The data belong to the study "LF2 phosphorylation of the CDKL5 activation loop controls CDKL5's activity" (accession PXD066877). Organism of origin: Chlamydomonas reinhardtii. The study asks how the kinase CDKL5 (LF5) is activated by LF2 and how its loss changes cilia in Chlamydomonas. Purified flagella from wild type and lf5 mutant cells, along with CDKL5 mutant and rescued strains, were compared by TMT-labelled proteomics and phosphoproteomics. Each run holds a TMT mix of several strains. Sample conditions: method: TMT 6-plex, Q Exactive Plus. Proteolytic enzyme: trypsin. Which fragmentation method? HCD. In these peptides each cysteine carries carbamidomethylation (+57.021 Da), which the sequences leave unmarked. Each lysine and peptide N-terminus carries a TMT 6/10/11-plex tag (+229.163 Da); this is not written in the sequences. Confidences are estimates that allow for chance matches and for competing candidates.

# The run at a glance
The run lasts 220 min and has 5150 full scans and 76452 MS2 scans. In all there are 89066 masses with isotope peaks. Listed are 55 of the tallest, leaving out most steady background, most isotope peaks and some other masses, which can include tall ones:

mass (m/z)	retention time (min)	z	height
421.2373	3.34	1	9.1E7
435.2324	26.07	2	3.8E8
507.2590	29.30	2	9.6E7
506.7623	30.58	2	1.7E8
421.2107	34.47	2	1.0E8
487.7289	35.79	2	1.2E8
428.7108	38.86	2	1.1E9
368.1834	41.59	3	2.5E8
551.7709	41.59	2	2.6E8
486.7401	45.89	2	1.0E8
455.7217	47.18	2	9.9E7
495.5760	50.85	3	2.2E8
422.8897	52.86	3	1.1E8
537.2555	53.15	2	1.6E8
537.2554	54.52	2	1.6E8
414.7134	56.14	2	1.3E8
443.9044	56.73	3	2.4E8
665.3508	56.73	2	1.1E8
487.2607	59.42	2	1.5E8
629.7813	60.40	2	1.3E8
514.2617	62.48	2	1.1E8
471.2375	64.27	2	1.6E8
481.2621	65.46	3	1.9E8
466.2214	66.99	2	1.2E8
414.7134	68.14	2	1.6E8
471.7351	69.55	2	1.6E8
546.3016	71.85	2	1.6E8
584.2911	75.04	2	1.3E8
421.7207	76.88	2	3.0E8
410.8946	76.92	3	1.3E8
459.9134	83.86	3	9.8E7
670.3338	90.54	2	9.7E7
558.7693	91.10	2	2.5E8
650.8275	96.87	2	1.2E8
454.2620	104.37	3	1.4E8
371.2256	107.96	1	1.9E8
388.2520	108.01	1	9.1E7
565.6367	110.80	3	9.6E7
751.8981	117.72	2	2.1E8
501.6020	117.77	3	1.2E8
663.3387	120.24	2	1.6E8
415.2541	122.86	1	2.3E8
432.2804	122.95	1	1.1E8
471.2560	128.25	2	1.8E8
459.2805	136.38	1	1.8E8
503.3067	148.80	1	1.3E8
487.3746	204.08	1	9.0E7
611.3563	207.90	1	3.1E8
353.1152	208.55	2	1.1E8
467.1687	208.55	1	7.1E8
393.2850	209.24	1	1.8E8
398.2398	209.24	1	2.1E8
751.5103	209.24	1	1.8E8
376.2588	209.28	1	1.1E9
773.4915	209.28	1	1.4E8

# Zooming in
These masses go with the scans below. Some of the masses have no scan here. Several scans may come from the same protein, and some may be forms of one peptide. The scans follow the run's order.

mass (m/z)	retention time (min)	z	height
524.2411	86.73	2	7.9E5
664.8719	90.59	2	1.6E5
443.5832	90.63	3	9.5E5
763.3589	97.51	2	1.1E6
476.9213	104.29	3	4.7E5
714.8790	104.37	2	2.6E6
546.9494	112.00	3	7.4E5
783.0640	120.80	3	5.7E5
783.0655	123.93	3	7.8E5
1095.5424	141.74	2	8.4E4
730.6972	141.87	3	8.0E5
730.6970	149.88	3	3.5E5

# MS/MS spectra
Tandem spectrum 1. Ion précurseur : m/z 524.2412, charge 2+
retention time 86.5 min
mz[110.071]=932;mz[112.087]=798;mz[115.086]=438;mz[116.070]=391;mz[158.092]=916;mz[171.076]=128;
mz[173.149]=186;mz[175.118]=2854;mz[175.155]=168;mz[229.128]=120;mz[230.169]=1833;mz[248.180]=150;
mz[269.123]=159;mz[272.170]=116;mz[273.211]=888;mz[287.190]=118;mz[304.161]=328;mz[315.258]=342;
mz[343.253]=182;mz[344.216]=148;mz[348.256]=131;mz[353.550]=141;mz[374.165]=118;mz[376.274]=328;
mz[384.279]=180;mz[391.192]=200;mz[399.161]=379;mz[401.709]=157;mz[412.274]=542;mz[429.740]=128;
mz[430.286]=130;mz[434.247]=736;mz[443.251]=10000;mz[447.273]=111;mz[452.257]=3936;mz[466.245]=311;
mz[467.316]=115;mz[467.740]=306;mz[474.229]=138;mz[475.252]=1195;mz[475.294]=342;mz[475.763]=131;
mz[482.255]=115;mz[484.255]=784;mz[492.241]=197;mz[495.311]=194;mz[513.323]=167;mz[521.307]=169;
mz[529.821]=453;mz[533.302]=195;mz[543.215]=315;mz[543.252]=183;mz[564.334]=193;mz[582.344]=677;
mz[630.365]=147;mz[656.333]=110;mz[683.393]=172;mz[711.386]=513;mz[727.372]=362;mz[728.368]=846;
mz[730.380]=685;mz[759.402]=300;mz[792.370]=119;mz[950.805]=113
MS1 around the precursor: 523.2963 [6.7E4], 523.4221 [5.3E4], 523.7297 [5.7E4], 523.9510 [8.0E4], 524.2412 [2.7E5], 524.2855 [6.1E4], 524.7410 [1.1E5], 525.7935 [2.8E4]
Explained peaks: none made
Leading candidate: no peptide assigned

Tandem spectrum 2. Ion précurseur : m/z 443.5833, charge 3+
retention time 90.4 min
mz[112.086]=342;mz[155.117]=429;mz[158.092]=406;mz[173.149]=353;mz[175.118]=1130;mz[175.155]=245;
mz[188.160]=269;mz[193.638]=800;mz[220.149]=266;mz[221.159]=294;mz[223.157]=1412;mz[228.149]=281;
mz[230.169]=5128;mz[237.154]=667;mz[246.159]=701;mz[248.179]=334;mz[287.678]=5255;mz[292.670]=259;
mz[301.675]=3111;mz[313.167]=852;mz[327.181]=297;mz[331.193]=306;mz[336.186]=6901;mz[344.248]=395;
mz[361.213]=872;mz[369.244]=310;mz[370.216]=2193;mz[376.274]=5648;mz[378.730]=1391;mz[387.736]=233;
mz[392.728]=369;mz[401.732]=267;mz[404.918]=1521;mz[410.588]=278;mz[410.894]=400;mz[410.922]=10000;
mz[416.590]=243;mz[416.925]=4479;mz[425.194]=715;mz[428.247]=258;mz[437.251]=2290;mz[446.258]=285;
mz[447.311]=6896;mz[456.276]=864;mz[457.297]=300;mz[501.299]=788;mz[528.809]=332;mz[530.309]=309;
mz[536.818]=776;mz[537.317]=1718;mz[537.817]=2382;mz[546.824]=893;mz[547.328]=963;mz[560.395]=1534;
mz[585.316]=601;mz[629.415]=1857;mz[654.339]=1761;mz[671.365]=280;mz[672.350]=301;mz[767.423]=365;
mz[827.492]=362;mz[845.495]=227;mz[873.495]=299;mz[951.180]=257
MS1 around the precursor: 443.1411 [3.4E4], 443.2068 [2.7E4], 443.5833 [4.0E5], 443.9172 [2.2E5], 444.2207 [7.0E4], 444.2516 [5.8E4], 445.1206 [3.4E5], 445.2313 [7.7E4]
Explained peaks: R-NH3 immonium (112.086), b1^2 (193.638), b2-H2O^2 (228.149), tag ion (230.169), b2^2 (237.154), b3-H2O^2 (292.670), b3^2 (301.675), b4-H3PO4^2 (336.186), y1 (376.274), b5-H3PO4^2 (392.728), precursor-H3PO4^3 (410.922), b6-H3PO4^2 (428.247), y2 (447.311), b2-NH3 (456.276), y3 (560.395), b3-NH3 (585.316), y4-H3PO4 (629.415), b4-H3PO4 (671.365), y6-H3PO4 (845.495)
Leading candidate: RSES[Phospho]LAK (prob. 95%)

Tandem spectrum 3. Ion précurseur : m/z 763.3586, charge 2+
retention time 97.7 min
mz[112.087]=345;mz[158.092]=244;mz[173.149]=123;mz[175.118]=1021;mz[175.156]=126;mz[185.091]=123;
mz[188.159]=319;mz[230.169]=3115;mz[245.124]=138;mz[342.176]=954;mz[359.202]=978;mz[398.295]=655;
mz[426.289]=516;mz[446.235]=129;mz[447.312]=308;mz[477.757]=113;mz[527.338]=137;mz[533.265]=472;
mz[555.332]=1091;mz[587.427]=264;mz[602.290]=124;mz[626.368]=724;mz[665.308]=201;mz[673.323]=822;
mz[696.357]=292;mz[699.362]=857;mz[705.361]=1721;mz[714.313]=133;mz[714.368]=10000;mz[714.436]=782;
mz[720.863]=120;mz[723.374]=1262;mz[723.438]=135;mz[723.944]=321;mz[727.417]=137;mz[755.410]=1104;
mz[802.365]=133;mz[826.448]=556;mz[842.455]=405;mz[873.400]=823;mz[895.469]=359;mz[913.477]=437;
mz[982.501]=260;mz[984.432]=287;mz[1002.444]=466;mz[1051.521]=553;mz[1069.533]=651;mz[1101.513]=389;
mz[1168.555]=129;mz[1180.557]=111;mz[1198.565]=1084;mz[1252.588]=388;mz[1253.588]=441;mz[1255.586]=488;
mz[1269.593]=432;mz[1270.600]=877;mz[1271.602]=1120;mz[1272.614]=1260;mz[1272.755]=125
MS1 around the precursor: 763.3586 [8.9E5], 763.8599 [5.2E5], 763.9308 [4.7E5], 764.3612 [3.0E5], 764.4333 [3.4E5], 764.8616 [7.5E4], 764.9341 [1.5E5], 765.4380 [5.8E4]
Explained peaks: R-NH3 immonium (112.087), y1-NH3 (158.092), y1 (175.118), SP internal (185.091), tag ion (230.169), y2-NH3 (245.124), y3-NH3 (342.176), y3 (359.202), a2 (398.295), b2 (426.289), y4 (446.235), a3 (527.338), y5 (533.265), b3 (555.332), y6-H3PO4 (602.290), b4 (626.368), y7-H3PO4 (673.323), precursor-H3PO4^2 (714.368), a5 (727.417), b5 (755.410), y8-H3PO4 (802.365), b6 (826.448), y9-H3PO4 (873.400), b7-H3PO4 (895.469), b8-H3PO4 (982.501), y10-H3PO4 (1002.444), b9-H3PO4 (1069.533), y11-H3PO4 (1101.513)
Leading candidate: PVEAEAS[Phospho]SSPSR (prob. 70%); alternatively PVEAEASS[Phospho]SPSR (prob. 20%); alternatively PVEAEASSS[Phospho]PSR (prob. 5%)

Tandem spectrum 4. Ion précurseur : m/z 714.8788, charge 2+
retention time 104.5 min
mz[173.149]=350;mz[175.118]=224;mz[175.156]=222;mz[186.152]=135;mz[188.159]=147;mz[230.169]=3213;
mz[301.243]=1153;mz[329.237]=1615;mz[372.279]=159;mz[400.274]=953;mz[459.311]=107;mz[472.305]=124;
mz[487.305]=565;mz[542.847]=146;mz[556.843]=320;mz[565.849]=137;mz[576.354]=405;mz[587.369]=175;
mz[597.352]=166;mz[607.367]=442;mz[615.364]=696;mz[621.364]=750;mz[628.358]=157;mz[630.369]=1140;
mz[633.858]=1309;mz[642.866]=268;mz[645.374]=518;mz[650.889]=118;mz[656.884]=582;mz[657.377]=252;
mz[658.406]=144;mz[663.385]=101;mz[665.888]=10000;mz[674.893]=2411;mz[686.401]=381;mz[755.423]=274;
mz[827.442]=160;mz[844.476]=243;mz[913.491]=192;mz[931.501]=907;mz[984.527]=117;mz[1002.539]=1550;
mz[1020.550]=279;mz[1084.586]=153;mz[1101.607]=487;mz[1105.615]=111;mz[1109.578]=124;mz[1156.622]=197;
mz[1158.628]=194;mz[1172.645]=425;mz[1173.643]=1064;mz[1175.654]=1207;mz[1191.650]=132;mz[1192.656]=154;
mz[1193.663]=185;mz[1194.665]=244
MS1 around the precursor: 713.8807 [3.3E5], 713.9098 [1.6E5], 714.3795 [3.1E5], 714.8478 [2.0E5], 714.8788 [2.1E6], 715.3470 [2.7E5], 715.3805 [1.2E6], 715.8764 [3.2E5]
Explained peaks: tag ion (230.169), a1 (301.243), b1 (329.237), a2 (372.279), b2 (400.274), a3 (459.311), b3 (487.305), b7-H3PO4^2 (556.843), y3 (576.354), a4 (587.369), b4-H2O (597.352), b4 (615.364), b8-H3PO4^2 (621.364), y4-H3PO4 (645.374), a5 (658.406), precursor-H3PO4^2 (665.888), b5 (686.401), b6-H3PO4 (755.423), y6-H3PO4 (844.476), y7-H3PO4 (931.501), y8-H3PO4 (1002.539)
Leading candidate: VASQAS[Phospho]KEA (prob. 99%)

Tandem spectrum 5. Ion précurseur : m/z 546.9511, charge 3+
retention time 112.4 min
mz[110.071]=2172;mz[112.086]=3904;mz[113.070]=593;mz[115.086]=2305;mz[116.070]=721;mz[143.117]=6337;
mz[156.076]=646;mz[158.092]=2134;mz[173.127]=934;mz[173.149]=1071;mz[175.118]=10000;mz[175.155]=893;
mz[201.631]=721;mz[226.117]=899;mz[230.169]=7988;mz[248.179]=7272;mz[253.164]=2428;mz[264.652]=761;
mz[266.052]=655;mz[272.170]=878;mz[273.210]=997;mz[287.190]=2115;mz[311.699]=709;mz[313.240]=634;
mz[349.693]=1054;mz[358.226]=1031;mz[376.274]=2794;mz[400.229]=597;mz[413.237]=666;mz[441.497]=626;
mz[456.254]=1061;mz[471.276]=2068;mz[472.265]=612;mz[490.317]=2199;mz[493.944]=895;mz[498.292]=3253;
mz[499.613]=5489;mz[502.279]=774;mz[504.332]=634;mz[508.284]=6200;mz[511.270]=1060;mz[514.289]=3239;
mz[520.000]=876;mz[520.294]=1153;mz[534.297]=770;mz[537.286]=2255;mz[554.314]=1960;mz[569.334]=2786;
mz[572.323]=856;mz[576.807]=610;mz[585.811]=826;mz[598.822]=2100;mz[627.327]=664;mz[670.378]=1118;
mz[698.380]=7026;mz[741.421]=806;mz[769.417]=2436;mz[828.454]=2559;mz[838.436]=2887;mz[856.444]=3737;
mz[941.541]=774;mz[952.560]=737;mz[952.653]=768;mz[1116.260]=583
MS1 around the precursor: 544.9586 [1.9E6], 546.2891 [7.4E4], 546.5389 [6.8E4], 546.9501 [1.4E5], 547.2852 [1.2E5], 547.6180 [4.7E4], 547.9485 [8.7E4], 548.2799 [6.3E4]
Explained peaks: none made
Leading candidate: unknown

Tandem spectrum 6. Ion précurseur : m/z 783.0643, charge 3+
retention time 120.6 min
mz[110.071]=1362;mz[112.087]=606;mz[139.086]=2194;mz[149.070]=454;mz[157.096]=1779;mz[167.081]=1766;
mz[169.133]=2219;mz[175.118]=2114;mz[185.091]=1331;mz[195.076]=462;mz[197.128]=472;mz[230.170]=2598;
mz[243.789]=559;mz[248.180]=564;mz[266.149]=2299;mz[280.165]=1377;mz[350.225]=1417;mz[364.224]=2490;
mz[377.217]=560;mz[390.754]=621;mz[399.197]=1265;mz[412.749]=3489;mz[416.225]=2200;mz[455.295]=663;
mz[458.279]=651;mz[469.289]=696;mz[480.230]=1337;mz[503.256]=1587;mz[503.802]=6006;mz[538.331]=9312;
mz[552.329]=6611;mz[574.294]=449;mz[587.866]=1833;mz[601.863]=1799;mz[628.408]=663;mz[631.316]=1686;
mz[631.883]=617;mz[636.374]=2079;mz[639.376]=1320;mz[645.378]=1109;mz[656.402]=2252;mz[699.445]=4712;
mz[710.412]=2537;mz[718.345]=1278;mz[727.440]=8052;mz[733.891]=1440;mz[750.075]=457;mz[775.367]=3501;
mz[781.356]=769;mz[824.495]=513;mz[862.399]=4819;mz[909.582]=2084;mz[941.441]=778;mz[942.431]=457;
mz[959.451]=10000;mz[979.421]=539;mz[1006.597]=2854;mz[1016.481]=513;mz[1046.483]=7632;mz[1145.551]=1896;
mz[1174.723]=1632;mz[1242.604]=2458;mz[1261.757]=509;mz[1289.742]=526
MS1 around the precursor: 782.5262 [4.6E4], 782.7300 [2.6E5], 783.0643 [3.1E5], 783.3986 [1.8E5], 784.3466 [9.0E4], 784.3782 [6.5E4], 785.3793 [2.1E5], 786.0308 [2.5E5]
Explained peaks: R-NH3 immonium (112.087), SP-CO internal (157.096), SP-H2O internal (167.081), PV-CO internal (169.133), y1 (175.118), SP internal (185.091), PV internal (197.128), tag ion (230.170), b6^2 (364.224), y4-NH3 (399.197), b7^2 (412.749), y4 (416.225), b8^2 (469.289), y11^2 (480.230), y5 (503.256), b9-H3PO4^2 (503.802), b10-H3PO4^2 (552.329), y6 (574.294), b11-H3PO4^2 (601.863), a5 (628.408), y7 (631.316), b5-NH3 (639.376), b12-H3PO4^2 (645.378), b5 (656.402), a6 (699.445), b6-NH3 (710.412), y8 (718.345), b6 (727.440), b13-H2O^2 (733.891), precursor-H3PO4^3 (750.075), y9 (775.367), b7 (824.495), y10 (862.399), y11-H2O (941.441), y11-NH3 (942.431), y11 (959.451), b9-H3PO4 (1006.597), y12 (1046.483), y13 (1145.551), y14 (1242.604), b12-H3PO4 (1289.742)
Leading candidate: RAGAAAPLS[Phospho]PVSPSGSGASPSGR via the M+1 peak (prob. 99%)

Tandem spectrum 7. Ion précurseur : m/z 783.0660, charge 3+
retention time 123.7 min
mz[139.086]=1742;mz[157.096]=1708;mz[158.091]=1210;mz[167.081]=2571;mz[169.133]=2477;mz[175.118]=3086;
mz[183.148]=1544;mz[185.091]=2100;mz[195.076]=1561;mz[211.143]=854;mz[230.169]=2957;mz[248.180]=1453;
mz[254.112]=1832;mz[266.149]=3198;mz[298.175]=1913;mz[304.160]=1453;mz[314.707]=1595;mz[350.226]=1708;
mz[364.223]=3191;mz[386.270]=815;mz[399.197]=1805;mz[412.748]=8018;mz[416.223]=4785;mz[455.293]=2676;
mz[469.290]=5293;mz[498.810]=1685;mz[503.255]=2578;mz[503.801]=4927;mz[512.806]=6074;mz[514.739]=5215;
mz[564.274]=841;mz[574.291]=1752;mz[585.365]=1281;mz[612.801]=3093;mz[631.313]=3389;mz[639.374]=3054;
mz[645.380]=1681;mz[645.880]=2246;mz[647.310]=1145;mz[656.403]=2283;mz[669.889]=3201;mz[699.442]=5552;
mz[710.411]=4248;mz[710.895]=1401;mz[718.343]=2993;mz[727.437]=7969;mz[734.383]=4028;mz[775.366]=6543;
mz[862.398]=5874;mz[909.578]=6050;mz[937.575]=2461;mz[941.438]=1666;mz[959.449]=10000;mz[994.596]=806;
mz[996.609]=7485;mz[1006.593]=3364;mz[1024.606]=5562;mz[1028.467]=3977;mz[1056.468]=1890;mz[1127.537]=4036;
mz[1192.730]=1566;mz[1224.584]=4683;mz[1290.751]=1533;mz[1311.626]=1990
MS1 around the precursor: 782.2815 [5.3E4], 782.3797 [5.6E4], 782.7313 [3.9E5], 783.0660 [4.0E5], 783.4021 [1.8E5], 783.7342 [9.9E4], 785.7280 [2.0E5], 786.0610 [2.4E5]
Explained peaks: SP-CO internal (157.096), y1-NH3 (158.091), SP-H2O internal (167.081), y1 (175.118), PL-CO internal (183.148), SP internal (185.091), PL internal (211.143), tag ion (230.169), PLS internal (298.175), b6^2 (364.223), b1 (386.270), y4-NH3 (399.197), b7^2 (412.748), y4 (416.223), b8^2 (469.290), y5 (503.255), b9-H2O^2 (503.801), b9^2 (512.806), y12-H3PO4^2 (514.739), y13-H3PO4^2 (564.274), y6 (574.291), b4 (585.365), y14-H3PO4^2 (612.801), y7 (631.313), b5-NH3 (639.374), b12-H3PO4^2 (645.380), b12-H3PO4^2 iso1 (645.880), b5 (656.403), a6 (699.442), b6-NH3 (710.411), y8 (718.343), b6 (727.437), b13-NH3^2 (734.383), y9 (775.366), y10 (862.398), a8 (909.578), b8 (937.575), y11-H2O (941.438), y11 (959.449), a9 (996.609), b9-H2O (1006.593), b9 (1024.606), y12-H3PO4 (1028.467), y13-H3PO4 (1127.537), y14-H3PO4 (1224.584), y15-H3PO4 (1311.626)
Leading candidate: RAGAAAPLSPVS[Phospho]PSGSGASPSGR via the M+1 peak (prob. 99%)

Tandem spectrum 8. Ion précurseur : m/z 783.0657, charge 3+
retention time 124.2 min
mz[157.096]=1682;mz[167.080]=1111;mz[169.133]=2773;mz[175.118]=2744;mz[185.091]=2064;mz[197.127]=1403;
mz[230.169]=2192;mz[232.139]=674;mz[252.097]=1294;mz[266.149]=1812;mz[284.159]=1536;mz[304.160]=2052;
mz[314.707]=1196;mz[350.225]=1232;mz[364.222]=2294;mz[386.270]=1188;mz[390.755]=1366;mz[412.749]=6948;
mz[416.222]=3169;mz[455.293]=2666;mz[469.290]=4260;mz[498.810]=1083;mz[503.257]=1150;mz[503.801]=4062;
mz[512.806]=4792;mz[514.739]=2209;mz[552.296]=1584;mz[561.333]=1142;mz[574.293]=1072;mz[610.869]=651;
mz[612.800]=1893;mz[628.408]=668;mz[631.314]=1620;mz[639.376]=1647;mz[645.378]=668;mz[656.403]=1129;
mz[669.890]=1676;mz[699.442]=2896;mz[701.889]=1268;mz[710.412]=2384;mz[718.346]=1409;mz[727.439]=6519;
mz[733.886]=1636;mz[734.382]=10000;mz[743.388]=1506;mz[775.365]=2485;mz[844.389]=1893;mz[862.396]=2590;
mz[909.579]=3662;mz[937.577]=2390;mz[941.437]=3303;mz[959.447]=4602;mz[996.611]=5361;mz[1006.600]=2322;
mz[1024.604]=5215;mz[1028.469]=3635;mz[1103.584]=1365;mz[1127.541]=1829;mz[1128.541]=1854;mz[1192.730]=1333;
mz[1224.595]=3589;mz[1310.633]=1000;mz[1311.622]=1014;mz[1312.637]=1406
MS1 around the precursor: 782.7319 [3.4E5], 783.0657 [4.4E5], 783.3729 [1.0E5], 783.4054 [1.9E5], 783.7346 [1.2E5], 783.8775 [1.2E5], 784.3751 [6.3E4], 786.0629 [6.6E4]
Explained peaks: SP-CO internal (157.096), SP-H2O internal (167.080), PV-CO internal (169.133), y1 (175.118), SP internal (185.091), PV internal (197.127), tag ion (230.169), y2 (232.139), SPV-H2O internal (266.149), SPV internal (284.159), b6^2 (364.222), b1 (386.270), b7^2 (412.749), y4 (416.222), b8^2 (469.290), y5 (503.257), b9-H2O^2 (503.801), b9^2 (512.806), y12-H3PO4^2 (514.739), b10^2 (561.333), y6 (574.293), b11^2 (610.869), y14-H3PO4^2 (612.800), a5 (628.408), y7 (631.314), b5-NH3 (639.376), b12-H3PO4^2 (645.378), b5 (656.403), a6 (699.442), b6-NH3 (710.412), y8 (718.346), b6 (727.439), b13-H2O^2 (733.886), b13-NH3^2 (734.382), y9 (775.365), y10-H2O (844.389), y10 (862.396), a8 (909.579), b8 (937.577), y11-H2O (941.437), y11 (959.447), a9 (996.611), b9-H2O (1006.600), b9 (1024.604), y12-H3PO4 (1028.469), y13-H3PO4 (1127.541), y13-H3PO4 iso1 (1128.541), y14-H3PO4 (1224.595), y15-H3PO4 (1311.622), y15-H3PO4 iso1 (1312.637)
Leading candidate: RAGAAAPLSPVS[Phospho]PSGSGASPSGR via the M+1 peak (prob. 99%)

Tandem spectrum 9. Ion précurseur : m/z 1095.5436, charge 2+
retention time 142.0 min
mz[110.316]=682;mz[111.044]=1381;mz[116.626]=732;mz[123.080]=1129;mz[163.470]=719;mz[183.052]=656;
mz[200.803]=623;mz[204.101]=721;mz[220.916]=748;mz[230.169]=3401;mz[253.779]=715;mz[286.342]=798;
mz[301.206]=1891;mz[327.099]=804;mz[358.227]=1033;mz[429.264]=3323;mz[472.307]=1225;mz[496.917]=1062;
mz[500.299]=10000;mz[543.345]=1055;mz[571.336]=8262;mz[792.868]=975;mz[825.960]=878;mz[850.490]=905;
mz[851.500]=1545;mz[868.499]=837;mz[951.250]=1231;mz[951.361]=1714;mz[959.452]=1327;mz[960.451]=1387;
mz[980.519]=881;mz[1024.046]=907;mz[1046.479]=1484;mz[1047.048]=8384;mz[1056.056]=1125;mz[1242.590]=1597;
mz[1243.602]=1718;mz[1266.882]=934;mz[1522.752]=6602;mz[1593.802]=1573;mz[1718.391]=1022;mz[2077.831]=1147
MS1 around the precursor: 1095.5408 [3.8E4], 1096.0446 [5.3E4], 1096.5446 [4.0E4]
Explained peaks: tag ion (230.169), b1 (301.206), b2 (358.227), b3 (429.264), a4 (472.307), b4 (500.299), a5 (543.345), b5 (571.336), b8-H3PO4 (850.490), y11 (959.452), y11 iso1 (960.451), y12 (1046.479), y14 (1242.590), y14 iso1 (1243.602)
Leading candidate: AGAAAPLS[Phospho]PVSPSGSGASPSGR (prob. 90%)

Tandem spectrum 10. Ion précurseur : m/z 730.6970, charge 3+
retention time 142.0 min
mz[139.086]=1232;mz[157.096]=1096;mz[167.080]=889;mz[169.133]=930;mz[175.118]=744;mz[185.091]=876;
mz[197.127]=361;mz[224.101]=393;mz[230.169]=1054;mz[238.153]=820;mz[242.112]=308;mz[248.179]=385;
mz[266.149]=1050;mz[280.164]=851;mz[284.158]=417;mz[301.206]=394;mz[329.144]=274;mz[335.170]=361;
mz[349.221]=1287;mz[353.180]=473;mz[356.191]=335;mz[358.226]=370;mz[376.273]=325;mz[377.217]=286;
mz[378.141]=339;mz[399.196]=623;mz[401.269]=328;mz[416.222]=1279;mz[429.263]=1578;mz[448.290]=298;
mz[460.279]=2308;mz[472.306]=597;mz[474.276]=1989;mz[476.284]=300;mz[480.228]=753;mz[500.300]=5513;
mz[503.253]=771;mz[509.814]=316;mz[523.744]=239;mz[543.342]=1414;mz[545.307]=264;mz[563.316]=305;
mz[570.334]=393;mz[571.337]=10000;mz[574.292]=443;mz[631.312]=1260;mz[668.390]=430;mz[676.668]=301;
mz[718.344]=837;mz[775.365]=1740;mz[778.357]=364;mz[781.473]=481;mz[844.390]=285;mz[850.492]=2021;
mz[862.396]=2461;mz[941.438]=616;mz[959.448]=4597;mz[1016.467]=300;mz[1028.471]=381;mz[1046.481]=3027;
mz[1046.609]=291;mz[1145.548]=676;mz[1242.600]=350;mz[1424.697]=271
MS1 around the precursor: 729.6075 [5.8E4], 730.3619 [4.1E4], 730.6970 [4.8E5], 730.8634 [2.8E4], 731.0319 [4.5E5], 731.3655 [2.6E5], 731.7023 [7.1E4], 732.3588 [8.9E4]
The same neutral mass as scan 9, in a different charge state and at about the same time. Recurring here: scan 9's b1, b2, b3, b4, b5, y11, y12 and y14.
Explained peaks: SP-CO internal (157.096), SP-H2O internal (167.080), PV-CO internal (169.133), y1 (175.118), SP internal (185.091), PV internal (197.127), PSG-H2O internal (224.101), tag ion (230.169), PSG internal (242.112), PVS-H2O internal (266.149), PVS internal (284.158), b1 (301.206), SPSG internal (329.144), b2 (358.226), PLS[Phospho] internal (378.141), y4-NH3 (399.196), a3 (401.269), y4 (416.222), b3 (429.263), a4 (472.306), y11^2 (480.228), b4 (500.300), y5 (503.253), y12^2 (523.744), a5 (543.342), b5 (571.337), y6 (574.292), y7 (631.312), b6 (668.390), y8 (718.344), y9 (775.365), b7 (781.473), y10-H2O (844.390), b8-H3PO4 (850.492), y10 (862.396), y11-H2O (941.438), y11 (959.448), y12-H2O (1028.471), y12 (1046.481), b10-H3PO4 (1046.609), y13 (1145.548), y14 (1242.600), y16-H3PO4 (1424.697)
Leading candidate: AGAAAPLS[Phospho]PVSPSGSGASPSGR (prob. 99%)

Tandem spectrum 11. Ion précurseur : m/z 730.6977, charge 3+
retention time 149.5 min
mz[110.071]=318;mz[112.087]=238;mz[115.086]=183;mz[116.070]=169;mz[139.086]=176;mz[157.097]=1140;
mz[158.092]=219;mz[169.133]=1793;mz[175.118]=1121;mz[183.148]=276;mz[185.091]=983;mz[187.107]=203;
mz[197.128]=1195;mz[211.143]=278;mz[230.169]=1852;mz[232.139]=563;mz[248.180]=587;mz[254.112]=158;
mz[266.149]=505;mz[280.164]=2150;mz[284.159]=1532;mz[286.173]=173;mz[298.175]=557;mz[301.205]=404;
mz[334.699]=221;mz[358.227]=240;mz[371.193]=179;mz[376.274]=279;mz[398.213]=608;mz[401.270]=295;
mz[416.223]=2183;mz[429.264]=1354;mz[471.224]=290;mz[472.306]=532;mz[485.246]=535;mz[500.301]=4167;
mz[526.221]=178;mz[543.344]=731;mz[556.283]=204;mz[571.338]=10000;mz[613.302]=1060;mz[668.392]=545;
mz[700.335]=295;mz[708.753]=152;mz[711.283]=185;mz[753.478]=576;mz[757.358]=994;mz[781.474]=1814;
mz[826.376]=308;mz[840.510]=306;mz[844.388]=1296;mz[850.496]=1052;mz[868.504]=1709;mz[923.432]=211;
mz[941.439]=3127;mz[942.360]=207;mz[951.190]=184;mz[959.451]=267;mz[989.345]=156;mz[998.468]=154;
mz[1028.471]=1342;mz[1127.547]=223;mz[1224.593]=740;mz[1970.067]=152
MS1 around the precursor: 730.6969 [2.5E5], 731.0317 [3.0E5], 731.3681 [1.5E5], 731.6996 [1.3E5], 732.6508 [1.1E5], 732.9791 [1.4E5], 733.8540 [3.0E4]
The same neutral mass as scan 9, in a different charge state, but 7 min later. A modification may sit on another residue here, which would move the fragments between the two sites. Recurring here: scan 9's b1, b2, b3, b4 and b5.
Explained peaks: R-NH3 immonium (112.087), SP-CO internal (157.097), y1-NH3 (158.092), PV-CO internal (169.133), y1 (175.118), PL-CO internal (183.148), SP internal (185.091), VS internal (187.107), PV internal (197.128), PL internal (211.143), tag ion (230.169), y2 (232.139), SPV-H2O internal (266.149), PLS-H2O internal (280.164), SPV internal (284.159), PLS internal (298.175), b1 (301.205), b2 (358.227), SPVS internal (371.193), y4-H2O (398.213), a3 (401.270), y4 (416.223), b3 (429.264), y11-H3PO4^2 (471.224), a4 (472.306), y5-H3PO4 (485.246), b4 (500.301), a5 (543.344), y6-H3PO4 (556.283), b5 (571.338), y7-H3PO4 (613.302), b6 (668.392), y8-H3PO4 (700.335), y7 (711.283), a7 (753.478), y9-H3PO4 (757.358), b7 (781.474), a8 (840.510), y10-H3PO4 (844.388), b8-H2O (850.496), b8 (868.504), y11-H3PO4 (941.439), y10 (942.360), y12-H3PO4 (1028.471), y13-H3PO4 (1127.547), y14-H3PO4 (1224.593)
Leading candidate: AGAAAPLSPVSPSGSGAS[Phospho]PSGR (prob. 98%)

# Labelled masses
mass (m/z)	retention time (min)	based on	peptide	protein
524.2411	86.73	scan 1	unlabelled	-
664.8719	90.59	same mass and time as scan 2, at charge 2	RSES[Phospho]LAK	40S ribosomal protein S6 (A8J1G8)
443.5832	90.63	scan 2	RSES[Phospho]LAK	40S ribosomal protein S6 (A8J1G8)
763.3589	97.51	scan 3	PVEAEAS[Phospho]SSPSR (site uncertain)	Leucine-rich repeat-containing protein 51 (A8IE76)
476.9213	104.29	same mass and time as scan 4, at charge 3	VASQAS[Phospho]KEA	40S ribosomal protein S6 (A8J1G8)
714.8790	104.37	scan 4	VASQAS[Phospho]KEA	40S ribosomal protein S6 (A8J1G8)
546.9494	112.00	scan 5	unlabelled	-
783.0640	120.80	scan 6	RAGAAAPLS[Phospho]PVSPSGSGASPSGR via the M+1 peak	Leucine-rich repeat-containing protein 51 (A8IE76)
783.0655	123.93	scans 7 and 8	RAGAAAPLSPVS[Phospho]PSGSGASPSGR via the M+1 peak	Leucine-rich repeat-containing protein 51 (A8IE76)
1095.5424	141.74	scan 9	AGAAAPLS[Phospho]PVSPSGSGASPSGR	Leucine-rich repeat-containing protein 51 (A8IE76)
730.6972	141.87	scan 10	AGAAAPLS[Phospho]PVSPSGSGASPSGR	Leucine-rich repeat-containing protein 51 (A8IE76)
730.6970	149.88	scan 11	AGAAAPLSPVSPSGSGAS[Phospho]PSGR	Leucine-rich repeat-containing protein 51 (A8IE76)

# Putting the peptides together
- Scans 2 and 4: 2 peptides of 40S ribosomal protein S6 (CHLRE_09g400650v5, A8J1G8). These scans cover residues 228-234 and 240-248 of its 248 residues.
- Scans 3, 6, 7, 8, 9, 10 and 11: 3 peptides of Leucine-rich repeat-containing protein 51 (CHLRE_03g174250v5, A8IE76). These scans cover residues 2-13 and 96-118 of its 263 residues.